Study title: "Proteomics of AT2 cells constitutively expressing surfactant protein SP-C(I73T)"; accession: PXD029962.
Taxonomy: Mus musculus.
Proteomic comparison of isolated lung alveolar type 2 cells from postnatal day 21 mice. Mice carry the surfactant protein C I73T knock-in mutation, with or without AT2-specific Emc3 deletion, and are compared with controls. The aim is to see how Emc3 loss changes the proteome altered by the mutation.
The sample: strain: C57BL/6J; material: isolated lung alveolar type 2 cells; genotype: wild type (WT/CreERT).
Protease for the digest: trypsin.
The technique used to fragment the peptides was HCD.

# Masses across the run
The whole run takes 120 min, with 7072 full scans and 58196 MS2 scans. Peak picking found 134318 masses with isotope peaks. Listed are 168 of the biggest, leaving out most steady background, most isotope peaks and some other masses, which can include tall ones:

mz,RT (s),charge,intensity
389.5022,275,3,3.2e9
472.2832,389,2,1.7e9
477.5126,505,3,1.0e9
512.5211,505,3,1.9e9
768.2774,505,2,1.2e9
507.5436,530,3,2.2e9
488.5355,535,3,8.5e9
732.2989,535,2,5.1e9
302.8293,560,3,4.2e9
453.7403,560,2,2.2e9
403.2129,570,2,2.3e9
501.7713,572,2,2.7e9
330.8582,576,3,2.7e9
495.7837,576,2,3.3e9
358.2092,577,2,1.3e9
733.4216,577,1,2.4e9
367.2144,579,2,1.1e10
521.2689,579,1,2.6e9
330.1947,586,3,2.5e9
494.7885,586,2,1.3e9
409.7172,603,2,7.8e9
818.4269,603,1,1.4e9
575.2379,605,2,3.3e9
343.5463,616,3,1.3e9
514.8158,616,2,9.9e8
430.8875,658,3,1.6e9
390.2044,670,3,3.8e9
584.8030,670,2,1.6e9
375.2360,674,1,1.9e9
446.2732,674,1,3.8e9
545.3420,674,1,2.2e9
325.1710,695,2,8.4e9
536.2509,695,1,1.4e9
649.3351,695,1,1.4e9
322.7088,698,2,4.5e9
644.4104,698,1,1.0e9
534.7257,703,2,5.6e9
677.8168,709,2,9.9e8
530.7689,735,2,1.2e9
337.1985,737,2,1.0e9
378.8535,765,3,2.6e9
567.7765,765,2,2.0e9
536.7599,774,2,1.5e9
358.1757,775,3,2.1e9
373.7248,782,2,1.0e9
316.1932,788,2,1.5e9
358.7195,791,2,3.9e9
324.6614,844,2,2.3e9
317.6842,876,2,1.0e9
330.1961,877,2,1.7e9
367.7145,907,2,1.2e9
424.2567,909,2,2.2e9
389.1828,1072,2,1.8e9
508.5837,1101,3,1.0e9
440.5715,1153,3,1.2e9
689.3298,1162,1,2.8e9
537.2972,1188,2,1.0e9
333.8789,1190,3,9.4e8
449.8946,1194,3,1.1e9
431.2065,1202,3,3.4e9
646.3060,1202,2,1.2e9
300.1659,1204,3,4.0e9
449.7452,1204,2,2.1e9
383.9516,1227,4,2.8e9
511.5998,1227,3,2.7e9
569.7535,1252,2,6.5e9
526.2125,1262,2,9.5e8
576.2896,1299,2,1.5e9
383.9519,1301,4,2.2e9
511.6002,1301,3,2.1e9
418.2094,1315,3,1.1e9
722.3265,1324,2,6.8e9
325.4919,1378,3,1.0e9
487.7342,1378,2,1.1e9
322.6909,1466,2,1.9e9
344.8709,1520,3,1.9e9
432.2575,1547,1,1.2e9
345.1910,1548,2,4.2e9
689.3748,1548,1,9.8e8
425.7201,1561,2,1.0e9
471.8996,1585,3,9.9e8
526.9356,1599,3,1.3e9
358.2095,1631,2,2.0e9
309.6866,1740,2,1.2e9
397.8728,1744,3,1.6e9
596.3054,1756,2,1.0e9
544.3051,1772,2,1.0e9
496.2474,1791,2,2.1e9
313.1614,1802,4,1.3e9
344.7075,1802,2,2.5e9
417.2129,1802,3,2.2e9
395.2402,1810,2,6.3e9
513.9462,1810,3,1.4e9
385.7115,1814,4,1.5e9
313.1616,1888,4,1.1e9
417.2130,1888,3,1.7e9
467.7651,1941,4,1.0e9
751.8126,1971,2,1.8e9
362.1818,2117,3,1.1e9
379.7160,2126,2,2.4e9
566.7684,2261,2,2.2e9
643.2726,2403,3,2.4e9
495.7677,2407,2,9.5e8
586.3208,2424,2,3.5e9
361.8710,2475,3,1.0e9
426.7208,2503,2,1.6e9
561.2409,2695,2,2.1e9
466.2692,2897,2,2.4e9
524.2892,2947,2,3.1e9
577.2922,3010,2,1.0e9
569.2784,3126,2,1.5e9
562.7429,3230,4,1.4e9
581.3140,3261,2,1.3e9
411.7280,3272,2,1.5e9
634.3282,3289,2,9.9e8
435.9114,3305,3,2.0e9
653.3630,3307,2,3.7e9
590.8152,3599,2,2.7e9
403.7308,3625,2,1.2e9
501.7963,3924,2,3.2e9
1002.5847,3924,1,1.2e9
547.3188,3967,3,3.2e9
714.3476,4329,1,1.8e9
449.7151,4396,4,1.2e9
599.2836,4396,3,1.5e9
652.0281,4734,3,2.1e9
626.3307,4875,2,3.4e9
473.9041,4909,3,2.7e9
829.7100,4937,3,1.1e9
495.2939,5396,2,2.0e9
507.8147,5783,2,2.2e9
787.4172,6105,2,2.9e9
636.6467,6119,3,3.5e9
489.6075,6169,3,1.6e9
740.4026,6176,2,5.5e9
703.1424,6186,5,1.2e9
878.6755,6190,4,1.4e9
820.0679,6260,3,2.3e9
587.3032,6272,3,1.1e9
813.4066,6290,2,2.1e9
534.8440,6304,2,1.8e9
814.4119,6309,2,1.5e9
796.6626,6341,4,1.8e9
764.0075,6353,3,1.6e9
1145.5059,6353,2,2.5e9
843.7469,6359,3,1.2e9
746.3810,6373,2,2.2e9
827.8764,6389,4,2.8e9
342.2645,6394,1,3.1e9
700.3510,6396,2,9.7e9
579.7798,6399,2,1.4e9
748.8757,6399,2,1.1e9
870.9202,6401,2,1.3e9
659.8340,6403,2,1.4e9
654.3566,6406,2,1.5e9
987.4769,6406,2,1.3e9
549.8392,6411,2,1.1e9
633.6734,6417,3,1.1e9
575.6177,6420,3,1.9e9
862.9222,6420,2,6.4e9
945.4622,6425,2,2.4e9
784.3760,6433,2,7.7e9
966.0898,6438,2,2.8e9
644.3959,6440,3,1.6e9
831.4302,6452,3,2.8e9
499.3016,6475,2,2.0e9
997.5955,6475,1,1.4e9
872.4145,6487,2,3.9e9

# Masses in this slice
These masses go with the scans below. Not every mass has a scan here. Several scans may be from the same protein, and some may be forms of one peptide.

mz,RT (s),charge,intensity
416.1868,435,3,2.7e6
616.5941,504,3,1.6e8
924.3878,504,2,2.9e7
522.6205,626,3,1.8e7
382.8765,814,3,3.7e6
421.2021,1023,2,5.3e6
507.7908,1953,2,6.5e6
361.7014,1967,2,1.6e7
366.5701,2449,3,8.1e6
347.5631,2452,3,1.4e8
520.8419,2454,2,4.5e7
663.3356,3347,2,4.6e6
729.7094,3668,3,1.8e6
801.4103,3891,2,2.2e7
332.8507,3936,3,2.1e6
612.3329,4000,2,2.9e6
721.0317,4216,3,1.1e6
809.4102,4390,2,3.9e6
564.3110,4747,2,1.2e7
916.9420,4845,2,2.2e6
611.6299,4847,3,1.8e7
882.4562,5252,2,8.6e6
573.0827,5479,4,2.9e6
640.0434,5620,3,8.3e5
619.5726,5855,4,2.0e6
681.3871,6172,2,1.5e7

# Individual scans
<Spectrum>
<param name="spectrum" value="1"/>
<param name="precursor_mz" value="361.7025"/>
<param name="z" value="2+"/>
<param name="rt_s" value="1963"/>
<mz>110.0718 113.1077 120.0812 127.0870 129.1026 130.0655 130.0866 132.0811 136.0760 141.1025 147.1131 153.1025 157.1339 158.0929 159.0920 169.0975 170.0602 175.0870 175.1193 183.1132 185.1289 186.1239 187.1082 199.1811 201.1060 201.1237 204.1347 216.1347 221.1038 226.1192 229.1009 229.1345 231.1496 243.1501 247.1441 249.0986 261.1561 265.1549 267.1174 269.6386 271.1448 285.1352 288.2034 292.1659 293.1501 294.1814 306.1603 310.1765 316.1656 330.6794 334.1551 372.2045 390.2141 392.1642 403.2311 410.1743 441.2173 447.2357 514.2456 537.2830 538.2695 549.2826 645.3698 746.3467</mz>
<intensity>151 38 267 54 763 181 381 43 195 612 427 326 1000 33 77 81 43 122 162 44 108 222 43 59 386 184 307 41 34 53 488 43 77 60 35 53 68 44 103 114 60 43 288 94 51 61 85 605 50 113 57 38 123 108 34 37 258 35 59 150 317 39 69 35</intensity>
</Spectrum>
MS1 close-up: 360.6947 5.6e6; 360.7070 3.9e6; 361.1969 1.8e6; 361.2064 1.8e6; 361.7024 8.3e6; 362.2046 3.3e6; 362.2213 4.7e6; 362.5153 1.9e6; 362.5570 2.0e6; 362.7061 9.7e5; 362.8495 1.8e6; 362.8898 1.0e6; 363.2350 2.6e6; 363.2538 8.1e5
Top candidate: not identified

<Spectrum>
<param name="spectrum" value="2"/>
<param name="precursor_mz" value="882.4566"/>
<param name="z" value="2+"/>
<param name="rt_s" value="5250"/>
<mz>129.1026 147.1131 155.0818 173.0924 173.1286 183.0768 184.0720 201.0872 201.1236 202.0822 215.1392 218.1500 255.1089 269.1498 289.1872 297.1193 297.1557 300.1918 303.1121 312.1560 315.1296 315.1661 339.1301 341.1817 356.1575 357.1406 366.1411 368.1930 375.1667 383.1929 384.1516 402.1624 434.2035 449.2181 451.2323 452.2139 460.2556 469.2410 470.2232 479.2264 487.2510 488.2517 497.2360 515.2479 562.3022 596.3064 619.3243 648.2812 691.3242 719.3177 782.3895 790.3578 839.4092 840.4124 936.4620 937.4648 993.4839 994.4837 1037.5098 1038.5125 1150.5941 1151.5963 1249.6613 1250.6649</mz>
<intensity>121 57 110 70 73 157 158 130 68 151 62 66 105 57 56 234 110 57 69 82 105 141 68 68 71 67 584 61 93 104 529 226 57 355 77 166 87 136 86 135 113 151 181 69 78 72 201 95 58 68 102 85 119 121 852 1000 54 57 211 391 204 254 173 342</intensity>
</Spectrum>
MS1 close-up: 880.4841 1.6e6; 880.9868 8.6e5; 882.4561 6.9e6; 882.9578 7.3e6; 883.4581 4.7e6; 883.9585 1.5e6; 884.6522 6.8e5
Top candidate: EANSIVITPGYGLC[Carbamidomethyl]AAK - near certain
Protein: NAD(P) transhydrogenase, mitochondrial (Nnt, Q61941)
Assignments: [(147.1131, "y1"), (218.1500, "y2"), (289.1872, "y3"), (449.2181, "y4"), (562.3022, "y5"), (619.3243, "y6"), (782.3895, "y7"), (839.4092, "y8"), (936.4620, "y9"), (1037.5098, "y10"), (1150.5941, "y11"), (1249.6613, "y12"), (201.0872, "b2"), (315.1296, "b3"), (402.1624, "b4"), (515.2479, "b5"), (129.1026, "y1-H2O"), (201.1236, "y2-NH3"), (183.0768, "b2-H2O"), (297.1193, "b3-H2O"), (384.1516, "b4-H2O"), (497.2360, "b5-H2O"), (596.3064, "b6-H2O"), (173.0924, "a2"), (487.2510, "a5"), (155.0818, "int(PG)"), (184.0720, "int(NS-H2O)"), (202.0822, "int(NS)"), (215.1392, "int(IT)"), (297.1557, "int(NSI-H2O)"), (300.1918, "int(SIV)"), (303.1121, "int(C[Carbamidomethyl]AA)"), (315.1661, "int(NSI)"), (375.1667, "int(PGYG)"), (488.2517, "int(PGYGL)"), (648.2812, "int(PGYGLC[Carbamidomethyl])"), (840.4124, "y8 iso1"), (937.4648, "y9 iso1"), (1151.5963, "y11 iso1")]

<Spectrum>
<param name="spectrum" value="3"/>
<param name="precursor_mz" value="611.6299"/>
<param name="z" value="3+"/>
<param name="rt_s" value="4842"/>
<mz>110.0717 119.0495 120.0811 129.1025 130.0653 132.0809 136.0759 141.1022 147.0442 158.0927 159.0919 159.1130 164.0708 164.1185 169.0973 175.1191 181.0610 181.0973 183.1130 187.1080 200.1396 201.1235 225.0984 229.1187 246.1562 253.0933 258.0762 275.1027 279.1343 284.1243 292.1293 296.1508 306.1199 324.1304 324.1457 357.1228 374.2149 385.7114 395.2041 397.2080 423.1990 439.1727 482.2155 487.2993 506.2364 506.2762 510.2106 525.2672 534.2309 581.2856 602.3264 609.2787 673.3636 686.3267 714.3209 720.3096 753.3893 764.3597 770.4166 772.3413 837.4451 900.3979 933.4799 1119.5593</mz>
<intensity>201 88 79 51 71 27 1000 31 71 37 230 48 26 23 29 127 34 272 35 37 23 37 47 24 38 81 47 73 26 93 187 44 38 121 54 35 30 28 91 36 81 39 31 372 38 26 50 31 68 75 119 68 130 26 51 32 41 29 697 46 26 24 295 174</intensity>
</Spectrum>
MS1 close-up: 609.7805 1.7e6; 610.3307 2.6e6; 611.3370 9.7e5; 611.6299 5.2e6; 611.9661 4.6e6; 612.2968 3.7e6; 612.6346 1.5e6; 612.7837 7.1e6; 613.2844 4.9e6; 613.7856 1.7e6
Top candidate: YQVADHWYPADLQAR - near certain
Protein: Glutathione S-transferase theta-2 (Gstt2, Q61133)
Assignments: [(175.1191, "y1"), (246.1562, "y2"), (374.2149, "y3"), (487.2993, "y4"), (602.3264, "y5"), (673.3636, "y6"), (770.4166, "y7"), (385.7114, "y7++"), (933.4799, "y8"), (1119.5593, "y9"), (686.3267, "y11++"), (292.1293, "b2"), (714.3209, "b6"), (900.3979, "b7"), (158.0927, "y1-NH3"), (753.3893, "y7-NH3"), (275.1027, "b2-NH3"), (141.1022, "int(PA-CO)"), (169.0973, "int(PA)"), (201.1235, "int(DL-CO)"), (225.0984, "int(DH-CO)"), (229.1187, "int(DL)"), (253.0933, "int(DH)"), (284.1243, "int(PAD)"), (296.1508, "int(HW-CO)"), (324.1304, "int(ADH)"), (324.1457, "int(HW)"), (397.2080, "int(PADL)"), (423.1990, "int(VADH)"), (439.1727, "int(DHW)"), (510.2106, "int(ADHW)"), (525.2672, "int(PADLQ)"), (110.0717, "H immonium"), (136.0759, "Y immonium"), (159.0919, "W immonium")]

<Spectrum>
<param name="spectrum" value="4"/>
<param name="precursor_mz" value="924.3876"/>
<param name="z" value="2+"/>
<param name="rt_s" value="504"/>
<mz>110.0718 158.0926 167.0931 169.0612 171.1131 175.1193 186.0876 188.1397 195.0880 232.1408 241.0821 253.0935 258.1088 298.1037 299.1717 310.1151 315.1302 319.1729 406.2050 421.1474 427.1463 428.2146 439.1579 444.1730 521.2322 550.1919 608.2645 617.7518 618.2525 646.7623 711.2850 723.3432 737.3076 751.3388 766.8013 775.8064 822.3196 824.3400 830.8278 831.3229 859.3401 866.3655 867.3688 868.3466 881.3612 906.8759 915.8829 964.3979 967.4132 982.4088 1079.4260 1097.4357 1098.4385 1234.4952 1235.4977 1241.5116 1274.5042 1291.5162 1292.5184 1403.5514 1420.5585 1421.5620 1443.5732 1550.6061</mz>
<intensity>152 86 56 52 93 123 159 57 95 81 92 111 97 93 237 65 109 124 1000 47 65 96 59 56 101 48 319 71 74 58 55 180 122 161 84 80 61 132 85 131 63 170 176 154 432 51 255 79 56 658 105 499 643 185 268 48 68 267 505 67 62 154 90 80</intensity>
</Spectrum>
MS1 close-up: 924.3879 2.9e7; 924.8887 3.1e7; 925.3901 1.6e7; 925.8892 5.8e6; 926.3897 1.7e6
Top candidate: LGQEEGHDTGSESDSSGR - near certain
Protein: Surfactant protein C (Sftpc, P21841)
Assignments: [(175.1193, "y1"), (232.1408, "y2"), (319.1729, "y3"), (406.2050, "y4"), (521.2322, "y5"), (608.2645, "y6"), (737.3076, "y7"), (824.3400, "y8"), (881.3612, "y9"), (982.4088, "y10"), (1097.4357, "y11"), (1234.4952, "y12"), (617.7518, "y12++"), (1291.5162, "y13"), (1420.5585, "y14"), (171.1131, "b2"), (299.1717, "b3"), (428.2146, "b4"), (751.3388, "b7"), (866.3655, "b8"), (967.4132, "b9"), (158.0926, "y1-NH3"), (964.3979, "y10-H2O"), (1079.4260, "y11-H2O"), (830.8278, "y16-NH3++"), (723.3432, "a7"), (167.0931, "int(GH-CO)"), (186.0876, "int(GQ)"), (195.0880, "int(GH)"), (253.0935, "int(HD)"), (258.1088, "int(QE)"), (310.1151, "int(GHD)"), (315.1302, "int(GQE)"), (439.1579, "int(EGHD)"), (444.1730, "int(GQEE)"), (110.0718, "H immonium"), (618.2525, "y12++ iso1"), (831.3229, "y16-NH3++ iso1"), (867.3688, "b8 iso1"), (1098.4385, "y11 iso1"), (1235.4977, "y12 iso1")]

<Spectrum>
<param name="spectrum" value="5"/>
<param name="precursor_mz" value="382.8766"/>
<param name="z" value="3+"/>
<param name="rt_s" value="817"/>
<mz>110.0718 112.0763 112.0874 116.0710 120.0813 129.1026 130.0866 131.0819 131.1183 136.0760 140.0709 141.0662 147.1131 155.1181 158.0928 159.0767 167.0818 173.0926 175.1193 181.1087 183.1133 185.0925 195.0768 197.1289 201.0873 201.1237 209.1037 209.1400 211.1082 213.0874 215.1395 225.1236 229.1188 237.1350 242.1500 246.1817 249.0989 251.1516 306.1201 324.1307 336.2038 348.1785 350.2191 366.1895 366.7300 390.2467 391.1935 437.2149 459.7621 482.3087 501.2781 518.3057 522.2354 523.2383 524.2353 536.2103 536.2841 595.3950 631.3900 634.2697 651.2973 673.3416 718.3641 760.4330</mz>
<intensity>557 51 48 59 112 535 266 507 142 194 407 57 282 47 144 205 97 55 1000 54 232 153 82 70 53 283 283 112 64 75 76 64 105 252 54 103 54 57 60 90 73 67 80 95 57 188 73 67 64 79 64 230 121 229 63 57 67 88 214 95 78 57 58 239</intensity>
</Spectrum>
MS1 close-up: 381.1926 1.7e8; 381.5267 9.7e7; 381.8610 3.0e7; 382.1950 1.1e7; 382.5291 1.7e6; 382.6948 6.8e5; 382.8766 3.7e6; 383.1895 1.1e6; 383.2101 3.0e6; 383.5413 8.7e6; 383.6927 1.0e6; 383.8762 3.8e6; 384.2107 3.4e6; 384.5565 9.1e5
Top candidate: SAEVELQSKR - near certain
Protein: Plectin (Plec, Q9QXS1)
Assignments: [(175.1193, "y1"), (390.2467, "y3"), (518.3057, "y4"), (631.3900, "y5"), (760.4330, "y6"), (159.0767, "b2"), (158.0928, "y1-NH3"), (501.2781, "y4-NH3"), (141.0662, "b2-H2O"), (131.0819, "a2"), (112.0874, "R-NH3 immonium")]

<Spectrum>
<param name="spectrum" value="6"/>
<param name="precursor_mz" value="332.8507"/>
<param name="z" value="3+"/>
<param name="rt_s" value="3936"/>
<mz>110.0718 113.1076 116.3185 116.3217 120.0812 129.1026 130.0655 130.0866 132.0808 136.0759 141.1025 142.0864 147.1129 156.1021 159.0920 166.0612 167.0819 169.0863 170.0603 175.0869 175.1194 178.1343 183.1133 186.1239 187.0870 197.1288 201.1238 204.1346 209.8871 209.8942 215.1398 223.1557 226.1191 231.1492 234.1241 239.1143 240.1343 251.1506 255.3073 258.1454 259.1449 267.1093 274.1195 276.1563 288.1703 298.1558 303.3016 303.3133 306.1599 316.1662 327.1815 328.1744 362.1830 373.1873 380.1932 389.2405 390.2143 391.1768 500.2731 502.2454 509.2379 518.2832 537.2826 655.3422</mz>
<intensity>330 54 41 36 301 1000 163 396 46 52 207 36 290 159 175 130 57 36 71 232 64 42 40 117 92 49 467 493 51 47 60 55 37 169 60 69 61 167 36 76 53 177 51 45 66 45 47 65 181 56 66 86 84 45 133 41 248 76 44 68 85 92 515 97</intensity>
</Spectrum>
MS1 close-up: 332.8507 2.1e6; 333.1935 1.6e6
Top candidate: DIIHELEK - near certain
Protein: BAR/IMD domain-containing adapter protein 2-like 1 (Baiap2l1, Q9DBJ3)
Assignments: [(147.1129, "y1"), (276.1563, "y2"), (389.2405, "y3"), (518.2832, "y4"), (655.3422, "y5"), (328.1744, "y5++"), (240.1343, "b4++"), (129.1026, "y1-H2O"), (130.0866, "y1-NH3"), (258.1454, "y2-H2O"), (500.2731, "y4-H2O"), (201.1238, "a2"), (362.1830, "int(IHE-H2O)"), (380.1932, "int(IHE)"), (509.2379, "int(HELE)"), (110.0718, "H immonium")]

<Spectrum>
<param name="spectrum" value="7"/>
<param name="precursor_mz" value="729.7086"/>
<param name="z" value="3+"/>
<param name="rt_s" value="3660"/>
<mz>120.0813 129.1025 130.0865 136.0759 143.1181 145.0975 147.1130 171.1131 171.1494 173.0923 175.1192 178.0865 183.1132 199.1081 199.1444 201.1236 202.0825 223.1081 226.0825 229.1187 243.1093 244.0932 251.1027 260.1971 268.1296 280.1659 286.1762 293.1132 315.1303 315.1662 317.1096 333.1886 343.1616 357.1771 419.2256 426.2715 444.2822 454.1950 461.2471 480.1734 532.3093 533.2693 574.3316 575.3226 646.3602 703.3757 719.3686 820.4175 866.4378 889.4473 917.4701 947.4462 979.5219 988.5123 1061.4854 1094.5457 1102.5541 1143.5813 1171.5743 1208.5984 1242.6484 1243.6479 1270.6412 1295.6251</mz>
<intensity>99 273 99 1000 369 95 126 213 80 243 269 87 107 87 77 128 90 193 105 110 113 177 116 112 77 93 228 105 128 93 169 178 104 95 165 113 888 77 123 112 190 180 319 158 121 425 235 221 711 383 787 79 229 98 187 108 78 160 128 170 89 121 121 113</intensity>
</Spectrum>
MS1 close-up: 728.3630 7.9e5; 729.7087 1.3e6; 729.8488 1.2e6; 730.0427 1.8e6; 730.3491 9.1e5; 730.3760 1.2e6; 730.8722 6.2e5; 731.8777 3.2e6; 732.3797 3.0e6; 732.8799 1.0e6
Top candidate: AVYEDRPPGSVVPTSVAEASR - very likely
Protein: WD repeat-containing protein 13 (Wdr13, Q91V09)
Assignments: [(175.1192, "y1"), (333.1886, "y3"), (533.2693, "y5"), (719.3686, "y7"), (820.4175, "y8"), (917.4701, "y9"), (171.1131, "b2"), (1171.5743, "b11"), (1270.6412, "b12"), (223.1081, "y4-NH3++"), (143.1181, "a2"), (1143.5813, "a11"), (1242.6484, "a12"), (286.1762, "int(SVV)"), (136.0759, "Y immonium"), (1243.6479, "a12 iso1")]
Probable second peptide in the scan: YSNDLYELQASR/2 at m/z 729.85, with b2 251.1027, y4 461.2471, b4 480.1734, y5 574.3316, y6 703.3757, y7 866.4378, y8 979.5219, y9 1094.5457, y10 1208.5984, y11 1295.6251

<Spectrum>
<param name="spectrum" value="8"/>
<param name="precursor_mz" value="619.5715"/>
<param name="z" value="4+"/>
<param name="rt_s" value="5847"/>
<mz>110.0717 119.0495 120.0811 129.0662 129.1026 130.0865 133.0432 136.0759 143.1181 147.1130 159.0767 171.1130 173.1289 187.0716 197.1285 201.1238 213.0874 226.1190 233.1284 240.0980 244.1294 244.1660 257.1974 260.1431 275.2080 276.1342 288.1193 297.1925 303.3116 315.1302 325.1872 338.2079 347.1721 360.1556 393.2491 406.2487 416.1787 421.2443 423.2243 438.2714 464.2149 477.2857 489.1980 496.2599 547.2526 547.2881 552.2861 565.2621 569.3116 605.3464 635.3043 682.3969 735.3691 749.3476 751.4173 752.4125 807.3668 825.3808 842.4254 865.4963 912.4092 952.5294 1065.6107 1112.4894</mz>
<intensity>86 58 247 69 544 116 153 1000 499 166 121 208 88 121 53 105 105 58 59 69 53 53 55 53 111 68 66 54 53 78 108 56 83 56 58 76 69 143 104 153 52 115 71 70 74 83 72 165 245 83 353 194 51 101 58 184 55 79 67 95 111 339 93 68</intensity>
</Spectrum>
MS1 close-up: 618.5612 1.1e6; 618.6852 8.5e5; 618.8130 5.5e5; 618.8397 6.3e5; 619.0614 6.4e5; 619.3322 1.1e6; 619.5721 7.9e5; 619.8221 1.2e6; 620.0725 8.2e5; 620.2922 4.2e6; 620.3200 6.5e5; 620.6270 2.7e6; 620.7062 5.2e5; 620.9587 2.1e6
Top candidate: AVTGYKDPYTGEQISLFQAMKK - near certain
Protein: Plectin (Plec, Q9QXS1)
Assignments: [(147.1130, "y1"), (275.2080, "y2"), (406.2487, "y3"), (477.2857, "y4"), (605.3464, "y5"), (752.4125, "y6"), (865.4963, "y7"), (952.5294, "y8"), (1065.6107, "y9"), (171.1130, "b2"), (735.3691, "b7"), (129.1026, "y1-H2O"), (130.0865, "y1-NH3"), (257.1974, "y2-H2O"), (143.1181, "a2"), (244.1660, "a3"), (159.0767, "int(TG)"), (173.1289, "int(VT-CO)"), (187.0716, "int(GE)"), (201.1238, "int(VT)"), (213.0874, "int(DP)"), (244.1294, "int(KD)"), (260.1431, "int(MK)"), (276.1342, "int(FQ)"), (288.1193, "int(TGE)"), (315.1302, "int(GEQ)"), (347.1721, "int(FQA)"), (416.1787, "int(TGEQ)"), (464.2149, "int(GYKD)"), (120.0811, "F immonium"), (136.0759, "Y immonium")]

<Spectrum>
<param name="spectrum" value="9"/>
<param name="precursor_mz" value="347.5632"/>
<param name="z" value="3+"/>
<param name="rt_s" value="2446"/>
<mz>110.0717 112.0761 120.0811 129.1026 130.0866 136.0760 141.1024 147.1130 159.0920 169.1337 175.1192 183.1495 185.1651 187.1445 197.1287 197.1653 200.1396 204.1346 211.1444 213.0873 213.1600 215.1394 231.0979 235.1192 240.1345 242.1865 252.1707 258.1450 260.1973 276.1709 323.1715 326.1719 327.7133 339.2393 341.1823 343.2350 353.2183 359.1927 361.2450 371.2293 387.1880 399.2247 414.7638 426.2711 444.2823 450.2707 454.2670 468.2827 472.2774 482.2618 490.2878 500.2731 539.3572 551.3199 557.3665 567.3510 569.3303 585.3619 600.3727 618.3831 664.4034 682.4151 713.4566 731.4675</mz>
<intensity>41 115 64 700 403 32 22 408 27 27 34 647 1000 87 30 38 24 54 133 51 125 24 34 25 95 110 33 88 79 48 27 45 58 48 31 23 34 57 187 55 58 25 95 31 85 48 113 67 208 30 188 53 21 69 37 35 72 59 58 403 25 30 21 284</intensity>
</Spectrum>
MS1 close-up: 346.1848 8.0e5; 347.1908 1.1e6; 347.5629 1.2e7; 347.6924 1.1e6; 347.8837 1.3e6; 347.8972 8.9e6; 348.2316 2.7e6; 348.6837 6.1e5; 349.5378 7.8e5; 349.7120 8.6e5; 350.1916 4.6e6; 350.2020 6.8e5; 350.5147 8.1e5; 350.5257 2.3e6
Top candidate: LVPLKETIK - near certain
Protein: ATP synthase F(1) complex catalytic subunit beta, mitochondrial (Atp5f1b, P56480)
Assignments: [(147.1130, "y1"), (260.1973, "y2"), (361.2450, "y3"), (490.2878, "y4"), (618.3831, "y5"), (731.4675, "y6"), (414.7638, "y7++"), (213.1600, "b2"), (129.1026, "y1-H2O"), (130.0866, "y1-NH3"), (242.1865, "y2-H2O"), (343.2350, "y3-H2O"), (472.2774, "y4-H2O"), (600.3727, "y5-H2O"), (713.4566, "y6-H2O"), (185.1651, "a2"), (169.1337, "int(VP-CO)"), (183.1495, "int(PL-CO)"), (187.1445, "int(TI-CO)"), (197.1287, "int(VP)"), (211.1444, "int(PL)"), (213.0873, "int(ET-H2O)"), (215.1394, "int(TI)"), (231.0979, "int(ET)"), (240.1345, "int(KE-H2O)"), (258.1450, "int(KE)"), (339.2393, "int(PLK)"), (341.1823, "int(KET-H2O)"), (353.2183, "int(LKE-H2O)"), (359.1927, "int(KET)"), (371.2293, "int(LKE)"), (468.2827, "int(PLKE)"), (569.3303, "int(PLKET)"), (682.4151, "int(PLKETI)")]

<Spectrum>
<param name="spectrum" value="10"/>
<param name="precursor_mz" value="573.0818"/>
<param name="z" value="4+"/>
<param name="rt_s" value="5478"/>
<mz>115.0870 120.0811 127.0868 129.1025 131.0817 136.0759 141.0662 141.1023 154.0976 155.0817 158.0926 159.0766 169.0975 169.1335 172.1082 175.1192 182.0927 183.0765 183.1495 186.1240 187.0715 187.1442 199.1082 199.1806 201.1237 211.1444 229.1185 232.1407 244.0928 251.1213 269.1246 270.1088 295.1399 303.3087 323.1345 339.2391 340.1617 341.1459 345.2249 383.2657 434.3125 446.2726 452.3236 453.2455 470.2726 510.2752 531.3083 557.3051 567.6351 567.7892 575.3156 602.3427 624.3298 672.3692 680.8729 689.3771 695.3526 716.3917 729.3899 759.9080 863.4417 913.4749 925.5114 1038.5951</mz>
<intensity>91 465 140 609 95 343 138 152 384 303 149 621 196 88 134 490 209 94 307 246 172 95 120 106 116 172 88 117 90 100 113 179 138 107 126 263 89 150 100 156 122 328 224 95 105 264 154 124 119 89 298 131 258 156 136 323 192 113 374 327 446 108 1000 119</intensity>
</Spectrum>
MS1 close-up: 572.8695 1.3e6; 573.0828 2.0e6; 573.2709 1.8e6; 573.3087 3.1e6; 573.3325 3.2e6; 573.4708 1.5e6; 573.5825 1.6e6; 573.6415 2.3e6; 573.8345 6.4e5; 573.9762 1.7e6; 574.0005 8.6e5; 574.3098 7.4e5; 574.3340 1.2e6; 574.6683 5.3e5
Top candidate: [Carbamidomethyl]-GQKVLDSGAPIKIPVGPETLGR - toss-up; alternatively GQK[Carbamidomethyl]VLDSGAPIKIPVGPETLGR - long shot
The site of the modification is ambiguous.
Protein: ATP synthase F(1) complex catalytic subunit beta, mitochondrial (Atp5f1b, P56480), if the peptide is right
Assignments, taking the likeliest candidate: [(175.1192, "y1"), (232.1407, "y2"), (345.2249, "y3"), (446.2726, "y4"), (575.3156, "y5"), (672.3692, "y6"), (729.3899, "y7"), (925.5114, "y9"), (1038.5951, "y10"), (531.3083, "y16+++"), (470.2726, "b4"), (913.4749, "b9"), (158.0926, "y1-NH3"), (557.3051, "y5-H2O"), (453.2455, "b4-NH3"), (339.2391, "int(PIK)"), (452.3236, "int(PIKI)")]

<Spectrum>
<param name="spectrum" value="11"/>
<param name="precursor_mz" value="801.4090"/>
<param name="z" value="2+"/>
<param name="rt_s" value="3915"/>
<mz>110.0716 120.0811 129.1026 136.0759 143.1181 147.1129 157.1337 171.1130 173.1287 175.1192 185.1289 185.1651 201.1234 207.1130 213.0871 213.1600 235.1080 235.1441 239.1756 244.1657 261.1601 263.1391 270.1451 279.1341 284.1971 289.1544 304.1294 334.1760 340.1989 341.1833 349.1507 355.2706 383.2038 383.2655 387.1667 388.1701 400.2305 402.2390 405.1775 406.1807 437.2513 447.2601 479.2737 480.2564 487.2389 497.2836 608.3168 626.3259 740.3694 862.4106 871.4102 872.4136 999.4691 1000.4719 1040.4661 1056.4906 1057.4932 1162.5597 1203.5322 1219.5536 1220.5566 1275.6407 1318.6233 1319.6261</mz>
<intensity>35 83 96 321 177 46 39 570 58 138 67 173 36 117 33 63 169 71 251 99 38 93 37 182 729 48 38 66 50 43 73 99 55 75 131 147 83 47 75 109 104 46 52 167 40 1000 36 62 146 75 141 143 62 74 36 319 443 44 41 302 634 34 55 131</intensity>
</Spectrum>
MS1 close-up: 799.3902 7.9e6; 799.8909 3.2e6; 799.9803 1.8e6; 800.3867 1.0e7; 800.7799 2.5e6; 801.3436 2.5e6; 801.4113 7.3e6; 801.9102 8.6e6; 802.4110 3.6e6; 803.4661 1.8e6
Top candidate: VALVYGQMNEPPGAR - near certain
Protein: ATP synthase F(1) complex catalytic subunit beta, mitochondrial (Atp5f1b, P56480)
Assignments: [(175.1192, "y1"), (400.2305, "y4"), (497.2836, "y5"), (626.3259, "y6"), (740.3694, "y7"), (871.4102, "y8"), (999.4691, "y9"), (1056.4906, "y10"), (1219.5536, "y11"), (1318.6233, "y12"), (171.1130, "b2"), (284.1971, "b3"), (383.2655, "b4"), (383.2038, "y4-NH3"), (480.2564, "y5-NH3"), (608.3168, "y6-H2O"), (143.1181, "a2"), (355.2706, "a4"), (157.1337, "int(AL-CO)"), (185.1289, "int(AL)"), (185.1651, "int(LV-CO)"), (213.1600, "int(LV)"), (235.1441, "int(VY-CO)"), (263.1391, "int(VY)"), (349.1507, "int(YGQ)"), (447.2601, "int(ALVY)"), (136.0759, "Y immonium"), (872.4136, "y8 iso1"), (1000.4719, "y9 iso1")]

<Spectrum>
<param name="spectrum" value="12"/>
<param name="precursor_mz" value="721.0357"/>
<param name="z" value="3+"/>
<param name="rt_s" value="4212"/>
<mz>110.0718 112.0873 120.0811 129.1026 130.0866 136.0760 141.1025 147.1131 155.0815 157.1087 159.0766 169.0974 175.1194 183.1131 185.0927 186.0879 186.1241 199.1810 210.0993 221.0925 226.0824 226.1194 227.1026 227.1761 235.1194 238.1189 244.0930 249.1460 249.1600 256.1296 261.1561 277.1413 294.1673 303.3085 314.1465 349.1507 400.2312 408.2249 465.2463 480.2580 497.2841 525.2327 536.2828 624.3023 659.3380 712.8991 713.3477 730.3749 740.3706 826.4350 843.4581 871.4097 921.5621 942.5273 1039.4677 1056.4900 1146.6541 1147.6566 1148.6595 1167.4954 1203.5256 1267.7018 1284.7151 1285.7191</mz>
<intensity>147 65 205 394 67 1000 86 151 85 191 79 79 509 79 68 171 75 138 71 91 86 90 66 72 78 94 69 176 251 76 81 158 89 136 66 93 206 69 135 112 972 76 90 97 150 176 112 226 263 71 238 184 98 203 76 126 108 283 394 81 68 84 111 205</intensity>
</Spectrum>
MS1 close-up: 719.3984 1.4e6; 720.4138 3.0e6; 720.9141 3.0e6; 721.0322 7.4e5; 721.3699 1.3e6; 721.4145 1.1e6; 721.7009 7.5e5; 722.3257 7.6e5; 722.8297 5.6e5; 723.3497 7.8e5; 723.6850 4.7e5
Top candidate: [Carbamidomethyl]-DATSKVALVYGQMNEPPGAR - long shot
Protein: ATP synthase F(1) complex catalytic subunit beta, mitochondrial (Atp5f1b, P56480), if the peptide is right
Assignments: [(175.1194, "y1"), (400.2312, "y4"), (497.2841, "y5"), (249.1460, "y5++"), (740.3706, "y7"), (871.4097, "y8"), (1056.4900, "y10"), (244.0930, "b2"), (659.3380, "b6"), (730.3749, "b7"), (843.4581, "b8"), (942.5273, "b9"), (157.1087, "y1-H2O"), (480.2580, "y5-NH3"), (1039.4677, "y10-NH3"), (226.0824, "b2-H2O"), (713.3477, "b7-NH3"), (826.4350, "b8-NH3"), (155.0815, "int(PG)"), (186.0879, "int(GQ)"), (221.0925, "int(YG)"), (226.1194, "int(PGA)"), (227.1026, "int(EP)"), (349.1507, "int(YGQ)"), (112.0873, "R-NH3 immonium"), (136.0760, "Y immonium")]

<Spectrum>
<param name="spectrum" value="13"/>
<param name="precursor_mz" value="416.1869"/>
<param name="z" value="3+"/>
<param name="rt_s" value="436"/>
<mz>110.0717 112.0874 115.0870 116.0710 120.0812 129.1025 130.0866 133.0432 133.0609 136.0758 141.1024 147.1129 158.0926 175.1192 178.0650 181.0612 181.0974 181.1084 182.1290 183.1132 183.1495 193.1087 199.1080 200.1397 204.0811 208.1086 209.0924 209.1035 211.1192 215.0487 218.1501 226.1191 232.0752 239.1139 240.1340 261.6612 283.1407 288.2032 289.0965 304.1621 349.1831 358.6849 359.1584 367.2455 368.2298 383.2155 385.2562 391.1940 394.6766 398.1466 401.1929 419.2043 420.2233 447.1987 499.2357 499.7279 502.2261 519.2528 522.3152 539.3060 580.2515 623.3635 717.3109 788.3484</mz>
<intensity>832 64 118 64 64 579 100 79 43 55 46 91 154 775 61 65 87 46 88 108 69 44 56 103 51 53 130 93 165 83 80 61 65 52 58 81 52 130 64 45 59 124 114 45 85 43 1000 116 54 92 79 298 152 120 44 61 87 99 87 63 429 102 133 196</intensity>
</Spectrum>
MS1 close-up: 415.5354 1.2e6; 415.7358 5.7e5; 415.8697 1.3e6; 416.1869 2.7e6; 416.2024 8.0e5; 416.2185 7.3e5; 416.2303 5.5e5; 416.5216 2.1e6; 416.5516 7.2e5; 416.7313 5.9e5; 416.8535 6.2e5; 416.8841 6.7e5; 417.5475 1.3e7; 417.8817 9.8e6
Top candidate: AC[Carbamidomethyl]QVAHC[Carbamidomethyl]ASSR - near certain
Protein: Histone lysine acetyltransferase CREBBP (Crebbp, P45481)
Assignments: [(175.1192, "y1"), (349.1831, "y3"), (420.2233, "y4"), (580.2515, "y5"), (717.3109, "y6"), (359.1584, "y6++"), (788.3484, "y7"), (394.6766, "y7++"), (232.0752, "b2"), (158.0926, "y1-NH3"), (499.2357, "y9-H2O++"), (499.7279, "y9-NH3++"), (204.0811, "a2"), (110.0717, "H immonium"), (112.0874, "R-NH3 immonium"), (133.0432, "C(cam) immonium")]

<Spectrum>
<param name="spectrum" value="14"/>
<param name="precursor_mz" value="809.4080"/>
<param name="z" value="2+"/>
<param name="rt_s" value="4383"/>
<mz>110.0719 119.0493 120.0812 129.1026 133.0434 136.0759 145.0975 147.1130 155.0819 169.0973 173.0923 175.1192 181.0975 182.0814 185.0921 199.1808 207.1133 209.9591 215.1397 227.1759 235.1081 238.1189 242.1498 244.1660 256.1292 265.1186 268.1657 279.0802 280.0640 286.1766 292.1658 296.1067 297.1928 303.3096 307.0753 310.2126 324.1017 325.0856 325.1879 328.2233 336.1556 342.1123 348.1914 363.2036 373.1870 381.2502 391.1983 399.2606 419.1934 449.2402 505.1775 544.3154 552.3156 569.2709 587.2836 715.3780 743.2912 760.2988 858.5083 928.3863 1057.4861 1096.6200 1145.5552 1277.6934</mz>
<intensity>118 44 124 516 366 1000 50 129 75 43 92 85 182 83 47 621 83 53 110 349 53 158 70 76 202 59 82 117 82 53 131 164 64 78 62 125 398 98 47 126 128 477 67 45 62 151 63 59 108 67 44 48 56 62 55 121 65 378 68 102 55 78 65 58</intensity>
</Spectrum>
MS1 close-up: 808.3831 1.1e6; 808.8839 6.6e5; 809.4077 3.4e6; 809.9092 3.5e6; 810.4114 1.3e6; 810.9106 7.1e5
Top candidate: LLTAYKPAPGTYC[Carbamidomethyl]Y - near certain
Protein: Surfactant protein C (Sftpc, P21841)
Assignments: [(182.0814, "y1"), (342.1123, "y2"), (505.1775, "y3"), (760.2988, "y6"), (928.3863, "y8"), (227.1759, "b2"), (328.2233, "b3"), (399.2606, "b4"), (858.5083, "b8"), (324.1017, "y2-H2O"), (310.2126, "b3-H2O"), (381.2502, "b4-H2O"), (544.3154, "b5-H2O"), (199.1808, "a2"), (145.0975, "int(TA-CO)"), (155.0819, "int(PG)"), (169.0973, "int(PA)"), (173.0923, "int(TA)"), (207.1133, "int(AY-CO)"), (215.1397, "int(LT)"), (235.1081, "int(AY)"), (238.1189, "int(PGT-H2O)"), (256.1292, "int(PGT)"), (265.1186, "int(TY)"), (268.1657, "int(LTA-H2O)"), (286.1766, "int(LTA)"), (292.1658, "int(YK)"), (297.1928, "int(KPA)"), (336.1556, "int(TAY)"), (363.2036, "int(AYK)"), (419.1934, "int(PGTY)"), (449.2402, "int(LTAY)"), (587.2836, "int(PAPGTY)"), (133.0434, "C(cam) immonium"), (136.0759, "Y immonium")]

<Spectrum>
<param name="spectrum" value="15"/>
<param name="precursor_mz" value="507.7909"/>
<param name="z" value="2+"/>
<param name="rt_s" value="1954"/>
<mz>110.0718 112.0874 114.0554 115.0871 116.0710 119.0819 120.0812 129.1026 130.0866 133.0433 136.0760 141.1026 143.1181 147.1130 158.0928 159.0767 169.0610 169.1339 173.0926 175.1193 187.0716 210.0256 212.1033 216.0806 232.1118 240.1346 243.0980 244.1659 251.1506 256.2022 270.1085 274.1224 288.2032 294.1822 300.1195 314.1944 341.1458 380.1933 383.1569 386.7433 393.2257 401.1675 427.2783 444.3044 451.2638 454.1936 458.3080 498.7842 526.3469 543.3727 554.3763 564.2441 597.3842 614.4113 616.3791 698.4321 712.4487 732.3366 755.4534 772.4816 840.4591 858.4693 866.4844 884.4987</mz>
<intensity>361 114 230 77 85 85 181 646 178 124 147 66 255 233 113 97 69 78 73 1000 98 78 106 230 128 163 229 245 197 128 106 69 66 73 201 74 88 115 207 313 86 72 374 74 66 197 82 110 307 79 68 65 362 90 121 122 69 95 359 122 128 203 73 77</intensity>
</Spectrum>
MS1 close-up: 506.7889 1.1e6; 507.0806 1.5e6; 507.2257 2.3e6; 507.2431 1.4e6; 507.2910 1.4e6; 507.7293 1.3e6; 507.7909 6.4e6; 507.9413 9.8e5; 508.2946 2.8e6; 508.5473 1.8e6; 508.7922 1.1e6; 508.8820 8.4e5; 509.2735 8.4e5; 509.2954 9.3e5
Top candidate: [Acetyl]-EAGTRAVLR - likely; alternatively [Acetyl]-EAGRTAVLR - long shot
The order of two neighbouring residues is in doubt.
Assignments, taking the likeliest candidate: [(175.1193, "y1"), (288.2032, "y2"), (458.3080, "y4"), (614.4113, "y5"), (772.4816, "y7"), (386.7433, "y7++"), (243.0980, "b2"), (300.1195, "b3"), (401.1675, "b4"), (840.4591, "b8"), (158.0928, "y1-NH3"), (597.3842, "y5-NH3"), (698.4321, "y6-NH3"), (755.4534, "y7-NH3"), (383.1569, "b4-H2O"), (498.7842, "precursor-H2O++"), (112.0874, "R-NH3 immonium")]

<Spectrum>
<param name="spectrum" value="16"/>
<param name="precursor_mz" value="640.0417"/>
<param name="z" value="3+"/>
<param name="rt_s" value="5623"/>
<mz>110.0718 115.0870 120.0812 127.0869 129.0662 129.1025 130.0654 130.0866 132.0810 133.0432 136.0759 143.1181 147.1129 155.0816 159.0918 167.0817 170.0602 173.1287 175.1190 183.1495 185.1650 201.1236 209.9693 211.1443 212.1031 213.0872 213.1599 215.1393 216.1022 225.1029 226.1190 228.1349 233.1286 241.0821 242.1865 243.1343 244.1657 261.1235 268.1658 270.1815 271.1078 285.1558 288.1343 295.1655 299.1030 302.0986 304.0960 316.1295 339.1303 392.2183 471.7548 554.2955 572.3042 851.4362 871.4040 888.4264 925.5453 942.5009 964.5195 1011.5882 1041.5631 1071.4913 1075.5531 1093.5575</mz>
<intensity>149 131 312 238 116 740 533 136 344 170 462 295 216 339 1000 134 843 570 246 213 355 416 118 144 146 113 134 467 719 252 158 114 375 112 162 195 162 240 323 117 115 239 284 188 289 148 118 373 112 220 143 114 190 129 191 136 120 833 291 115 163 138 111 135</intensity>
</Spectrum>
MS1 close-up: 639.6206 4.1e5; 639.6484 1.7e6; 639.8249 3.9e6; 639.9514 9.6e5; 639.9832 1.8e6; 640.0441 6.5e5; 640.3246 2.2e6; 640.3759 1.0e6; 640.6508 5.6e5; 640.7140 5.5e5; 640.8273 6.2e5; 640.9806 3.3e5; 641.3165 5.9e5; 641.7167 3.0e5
Top candidate: VLGPLIGVQVPQEK[Carbamidomethyl]VER - long shot
Protein: Glutathione S-transferase theta-2 (Gstt2, Q61133), if the peptide is right
Assignments: [(175.1190, "y1"), (942.5009, "y7"), (471.7548, "y7++"), (1041.5631, "y8"), (213.1599, "b2"), (270.1815, "b3"), (185.1650, "a2"), (242.1865, "a3")]

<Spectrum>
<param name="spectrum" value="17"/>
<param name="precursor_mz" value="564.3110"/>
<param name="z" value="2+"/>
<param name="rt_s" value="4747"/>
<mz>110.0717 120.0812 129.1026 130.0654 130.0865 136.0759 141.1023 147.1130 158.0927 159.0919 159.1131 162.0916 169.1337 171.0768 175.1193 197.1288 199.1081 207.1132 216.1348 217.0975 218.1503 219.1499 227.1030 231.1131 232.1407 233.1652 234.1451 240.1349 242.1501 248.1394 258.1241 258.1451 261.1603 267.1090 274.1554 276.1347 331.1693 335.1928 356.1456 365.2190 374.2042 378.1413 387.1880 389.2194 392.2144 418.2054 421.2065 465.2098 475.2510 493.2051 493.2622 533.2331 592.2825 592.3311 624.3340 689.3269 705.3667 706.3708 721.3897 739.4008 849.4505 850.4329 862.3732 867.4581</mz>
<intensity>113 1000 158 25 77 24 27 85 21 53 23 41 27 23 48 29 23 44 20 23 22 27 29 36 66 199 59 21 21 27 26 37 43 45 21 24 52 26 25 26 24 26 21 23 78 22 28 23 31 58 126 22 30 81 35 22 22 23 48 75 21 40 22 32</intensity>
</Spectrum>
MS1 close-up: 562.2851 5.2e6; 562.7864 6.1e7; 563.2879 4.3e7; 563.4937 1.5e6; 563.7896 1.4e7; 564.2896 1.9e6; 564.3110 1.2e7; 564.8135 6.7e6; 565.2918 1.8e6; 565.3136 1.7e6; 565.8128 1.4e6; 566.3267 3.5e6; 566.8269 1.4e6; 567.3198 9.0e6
Top candidate: FLQFVTGTSK - near certain
Protein: E3 ubiquitin-protein ligase HUWE1 (Huwe1, Q7TMY8)
Assignments: [(147.1130, "y1"), (234.1451, "y2"), (335.1928, "y3"), (392.2144, "y4"), (493.2622, "y5"), (592.3311, "y6"), (739.4008, "y7"), (867.4581, "y8"), (261.1603, "b2"), (389.2194, "b3"), (129.1026, "y1-H2O"), (130.0865, "y1-NH3"), (216.1348, "y2-H2O"), (374.2042, "y4-H2O"), (475.2510, "y5-H2O"), (721.3897, "y7-H2O"), (849.4505, "y8-H2O"), (850.4329, "y8-NH3"), (233.1652, "a2"), (240.1349, "int(VTG-H2O)"), (242.1501, "int(LQ)"), (248.1394, "int(QF-CO)"), (258.1451, "int(VTG)"), (276.1347, "int(QF)"), (120.0812, "F immonium")]

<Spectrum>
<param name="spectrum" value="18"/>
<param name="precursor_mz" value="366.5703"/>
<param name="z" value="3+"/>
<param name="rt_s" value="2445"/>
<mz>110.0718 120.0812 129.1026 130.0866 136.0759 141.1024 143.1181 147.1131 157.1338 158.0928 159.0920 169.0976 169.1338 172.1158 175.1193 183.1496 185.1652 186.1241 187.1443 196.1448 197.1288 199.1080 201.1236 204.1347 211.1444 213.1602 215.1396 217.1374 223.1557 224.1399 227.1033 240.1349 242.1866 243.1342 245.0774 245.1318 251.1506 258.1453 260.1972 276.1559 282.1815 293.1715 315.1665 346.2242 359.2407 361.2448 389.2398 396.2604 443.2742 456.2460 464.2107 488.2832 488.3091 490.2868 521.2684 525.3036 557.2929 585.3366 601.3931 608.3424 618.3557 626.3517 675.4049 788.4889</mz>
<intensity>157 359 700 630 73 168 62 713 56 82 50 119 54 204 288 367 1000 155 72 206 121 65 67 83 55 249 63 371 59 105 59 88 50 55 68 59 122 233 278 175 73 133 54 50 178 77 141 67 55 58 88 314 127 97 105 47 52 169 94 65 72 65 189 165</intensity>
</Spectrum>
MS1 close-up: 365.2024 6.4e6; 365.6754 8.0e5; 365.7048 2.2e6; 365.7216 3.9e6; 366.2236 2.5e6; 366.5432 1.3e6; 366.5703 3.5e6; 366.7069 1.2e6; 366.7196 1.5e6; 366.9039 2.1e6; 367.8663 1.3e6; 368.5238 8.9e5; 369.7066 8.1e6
Against scan 9, this peptide measures about 57.02 Da heavier. The peaks in common include that scan's b2, y1, y2, y3 and y4. Shifted by that mass, divided by the ion's charge: scan 9's y5 to 675.4049, y6 to 788.4889, y7++ to 443.2742.
Top candidate: LVPLK[Carbamidomethyl]ETIK - likely
Protein: ATP synthase F(1) complex catalytic subunit beta, mitochondrial (Atp5f1b, P56480), if the peptide is right
Assignments: [(147.1131, "y1"), (260.1972, "y2"), (361.2448, "y3"), (490.2868, "y4"), (675.4049, "y5"), (788.4889, "y6"), (443.2742, "y7++"), (213.1602, "b2"), (129.1026, "y1-H2O"), (130.0866, "y1-NH3"), (242.1866, "y2-H2O"), (185.1652, "a2"), (396.2604, "int(PLK[Carbamidomethyl])"), (525.3036, "int(PLK[Carbamidomethyl]E)"), (626.3517, "int(PLK[Carbamidomethyl]ET)")]

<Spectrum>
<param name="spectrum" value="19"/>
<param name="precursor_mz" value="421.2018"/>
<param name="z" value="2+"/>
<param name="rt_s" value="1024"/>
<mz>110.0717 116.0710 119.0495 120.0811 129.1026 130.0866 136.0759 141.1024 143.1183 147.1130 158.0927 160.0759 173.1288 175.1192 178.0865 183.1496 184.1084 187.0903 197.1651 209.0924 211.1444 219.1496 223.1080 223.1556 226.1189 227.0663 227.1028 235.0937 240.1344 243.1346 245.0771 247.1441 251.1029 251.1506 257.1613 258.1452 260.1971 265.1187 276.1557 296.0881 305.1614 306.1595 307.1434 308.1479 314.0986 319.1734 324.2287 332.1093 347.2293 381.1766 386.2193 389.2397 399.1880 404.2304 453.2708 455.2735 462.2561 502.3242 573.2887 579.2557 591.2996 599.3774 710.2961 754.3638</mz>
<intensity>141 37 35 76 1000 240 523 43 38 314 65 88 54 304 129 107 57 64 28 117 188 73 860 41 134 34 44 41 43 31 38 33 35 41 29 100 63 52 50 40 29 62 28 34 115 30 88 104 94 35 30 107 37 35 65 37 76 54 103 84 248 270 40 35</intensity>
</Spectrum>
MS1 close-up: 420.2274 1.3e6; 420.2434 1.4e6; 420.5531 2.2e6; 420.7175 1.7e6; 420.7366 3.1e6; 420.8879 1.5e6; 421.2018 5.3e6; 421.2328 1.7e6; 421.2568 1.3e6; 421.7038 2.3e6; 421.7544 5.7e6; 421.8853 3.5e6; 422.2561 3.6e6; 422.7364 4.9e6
Top candidate: SYEDSIK - near certain
Protein: Replication protein A 70 kDa DNA-binding subunit (Rpa1, Q8VEE4)
Assignments: [(147.1130, "y1"), (260.1971, "y2"), (347.2293, "y3"), (462.2561, "y4"), (591.2996, "y5"), (754.3638, "y6"), (251.1029, "b2"), (129.1026, "y1-H2O"), (130.0866, "y1-NH3"), (573.2887, "y5-H2O"), (223.1080, "a2"), (314.0986, "int(EDS-H2O)"), (332.1093, "int(EDS)"), (136.0759, "Y immonium")]

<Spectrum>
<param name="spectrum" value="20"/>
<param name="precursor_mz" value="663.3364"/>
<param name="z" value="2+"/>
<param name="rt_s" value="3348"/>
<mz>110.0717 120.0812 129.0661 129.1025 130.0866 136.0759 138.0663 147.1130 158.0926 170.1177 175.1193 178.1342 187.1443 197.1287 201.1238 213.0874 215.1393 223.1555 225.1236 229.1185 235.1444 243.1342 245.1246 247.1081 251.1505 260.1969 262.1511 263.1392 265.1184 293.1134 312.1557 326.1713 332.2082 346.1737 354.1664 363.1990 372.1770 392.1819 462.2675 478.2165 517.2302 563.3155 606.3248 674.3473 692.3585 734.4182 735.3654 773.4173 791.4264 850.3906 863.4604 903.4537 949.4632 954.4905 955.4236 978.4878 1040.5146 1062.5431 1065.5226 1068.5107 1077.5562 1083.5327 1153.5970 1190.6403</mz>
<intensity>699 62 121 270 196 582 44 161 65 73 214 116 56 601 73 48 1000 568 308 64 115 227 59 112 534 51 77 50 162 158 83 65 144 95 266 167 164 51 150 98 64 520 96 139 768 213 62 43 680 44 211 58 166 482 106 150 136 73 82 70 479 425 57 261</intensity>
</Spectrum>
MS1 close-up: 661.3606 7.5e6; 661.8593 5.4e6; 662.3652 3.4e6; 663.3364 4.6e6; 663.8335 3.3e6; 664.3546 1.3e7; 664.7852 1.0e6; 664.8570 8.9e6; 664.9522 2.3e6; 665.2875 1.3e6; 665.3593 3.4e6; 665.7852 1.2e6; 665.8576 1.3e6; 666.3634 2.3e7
Top candidate: EIEYVETVTSR - near certain
Protein: BAR/IMD domain-containing adapter protein 2-like 1 (Baiap2l1, Q9DBJ3)
Assignments: [(175.1193, "y1"), (262.1511, "y2"), (363.1990, "y3"), (462.2675, "y4"), (563.3155, "y5"), (692.3585, "y6"), (791.4264, "y7"), (954.4905, "y8"), (1083.5327, "y9"), (243.1342, "b2"), (372.1770, "b3"), (158.0926, "y1-NH3"), (245.1246, "y2-NH3"), (346.1737, "y3-NH3"), (674.3473, "y6-H2O"), (773.4173, "y7-H2O"), (1065.5226, "y9-H2O"), (225.1236, "b2-H2O"), (354.1664, "b3-H2O"), (517.2302, "b4-H2O"), (215.1393, "a2"), (201.1238, "int(TV)"), (229.1185, "int(VE)"), (235.1444, "int(YV-CO)"), (263.1392, "int(YV)"), (265.1184, "int(EY-CO)"), (293.1134, "int(EY)"), (392.1819, "int(EYV)"), (136.0759, "Y immonium")]

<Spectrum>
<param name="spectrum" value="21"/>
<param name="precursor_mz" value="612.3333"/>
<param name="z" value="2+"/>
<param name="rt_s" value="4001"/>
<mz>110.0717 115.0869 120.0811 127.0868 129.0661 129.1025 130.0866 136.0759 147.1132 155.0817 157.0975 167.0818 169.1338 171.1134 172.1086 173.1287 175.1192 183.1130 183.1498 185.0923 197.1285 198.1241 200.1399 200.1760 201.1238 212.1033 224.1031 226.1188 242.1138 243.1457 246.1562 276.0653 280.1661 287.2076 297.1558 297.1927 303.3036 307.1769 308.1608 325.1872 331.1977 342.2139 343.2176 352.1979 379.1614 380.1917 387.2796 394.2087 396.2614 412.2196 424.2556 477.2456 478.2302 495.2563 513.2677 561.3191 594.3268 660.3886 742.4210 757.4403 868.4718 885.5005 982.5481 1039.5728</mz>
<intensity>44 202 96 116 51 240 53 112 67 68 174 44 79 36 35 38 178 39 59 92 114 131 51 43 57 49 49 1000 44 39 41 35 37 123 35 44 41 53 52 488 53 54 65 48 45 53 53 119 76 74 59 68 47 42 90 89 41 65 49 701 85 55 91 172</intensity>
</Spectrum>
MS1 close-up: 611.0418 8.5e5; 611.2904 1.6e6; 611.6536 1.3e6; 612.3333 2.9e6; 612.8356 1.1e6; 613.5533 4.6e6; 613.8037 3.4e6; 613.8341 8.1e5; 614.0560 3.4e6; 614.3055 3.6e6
Top candidate: SPGPQPVLC[Carbamidomethyl]LR - near certain
Protein: Rho guanine nucleotide exchange factor 10-like protein (Arhgef10l, A2AWP8)
Assignments: [(175.1192, "y1"), (561.3191, "y4"), (660.3886, "y5"), (757.4403, "y6"), (885.5005, "y7"), (982.5481, "y8"), (1039.5728, "y9"), (185.0923, "b2"), (242.1138, "b3"), (868.4718, "y7-NH3"), (167.0818, "b2-H2O"), (224.1031, "b3-H2O"), (157.0975, "a2"), (325.1872, "int(QPV)"), (380.1917, "int(PGPQ)"), (477.2456, "int(PGPQP)")]

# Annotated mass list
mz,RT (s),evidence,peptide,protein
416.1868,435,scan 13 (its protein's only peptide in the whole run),AC[Carbamidomethyl]QVAHC[Carbamidomethyl]ASSR,Crebbp (rests on one peptide)
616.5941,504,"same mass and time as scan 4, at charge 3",LGQEEGHDTGSESDSSGR,Sftpc
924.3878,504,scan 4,LGQEEGHDTGSESDSSGR,Sftpc
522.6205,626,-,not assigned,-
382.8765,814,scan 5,SAEVELQSKR,Plec
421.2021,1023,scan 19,SYEDSIK,Rpa1
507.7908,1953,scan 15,[Acetyl]-EAGTRAVLR (uncertain),-
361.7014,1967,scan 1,not assigned,-
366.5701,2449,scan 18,LVPLK[Carbamidomethyl]ETIK (uncertain),"Atp5f1b, if the peptide is right"
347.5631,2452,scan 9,LVPLKETIK,Atp5f1b
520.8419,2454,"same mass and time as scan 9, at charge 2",LVPLKETIK,Atp5f1b
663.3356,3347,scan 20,EIEYVETVTSR,Baiap2l1
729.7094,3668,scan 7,AVYEDRPPGSVVPTSVAEASR,Wdr13
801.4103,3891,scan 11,VALVYGQMNEPPGAR,Atp5f1b
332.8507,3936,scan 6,DIIHELEK,Baiap2l1
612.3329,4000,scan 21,SPGPQPVLC[Carbamidomethyl]LR,Arhgef10l
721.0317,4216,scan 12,[Carbamidomethyl]-DATSKVALVYGQMNEPPGAR (only a guess),"Atp5f1b, if the peptide is right"
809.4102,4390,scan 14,LLTAYKPAPGTYC[Carbamidomethyl]Y,Sftpc
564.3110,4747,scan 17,FLQFVTGTSK,Huwe1
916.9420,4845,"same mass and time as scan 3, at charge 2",YQVADHWYPADLQAR,Gstt2
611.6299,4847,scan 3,YQVADHWYPADLQAR,Gstt2
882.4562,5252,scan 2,EANSIVITPGYGLC[Carbamidomethyl]AAK,Nnt
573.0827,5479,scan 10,[Carbamidomethyl]-GQKVLDSGAPIKIPVGPETLGR (uncertain),"Atp5f1b, if the peptide is right"
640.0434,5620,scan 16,VLGPLIGVQVPQEK[Carbamidomethyl]VER (only a guess),"Gstt2, if the peptide is right"
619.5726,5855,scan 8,AVTGYKDPYTGEQISLFQAMKK,Plec
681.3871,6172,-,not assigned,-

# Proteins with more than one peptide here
- Scans 4 and 14: 2 peptides of Surfactant protein C (Sftpc, P21841). These scans cover residues 109-122 and 155-172 of its 193 residues.
- Scans 5 and 8: 2 peptides of Plectin (Plec, Q9QXS1). These scans cover residues 1718-1727 and 2917-2938 of its 4691 residues.
- Scans 6 and 20: 2 peptides of BAR/IMD domain-containing adapter protein 2-like 1 (Baiap2l1, Q9DBJ3). These scans cover residues 99-106 and 160-170 of its 514 residues.
- Scans 9 and 11: 2 peptides of ATP synthase F(1) complex catalytic subunit beta, mitochondrial (Atp5f1b, P56480). These scans cover residues 265-279 and 481-489 of its 529 residues. Scans 10, 12 and 18 may belong here too.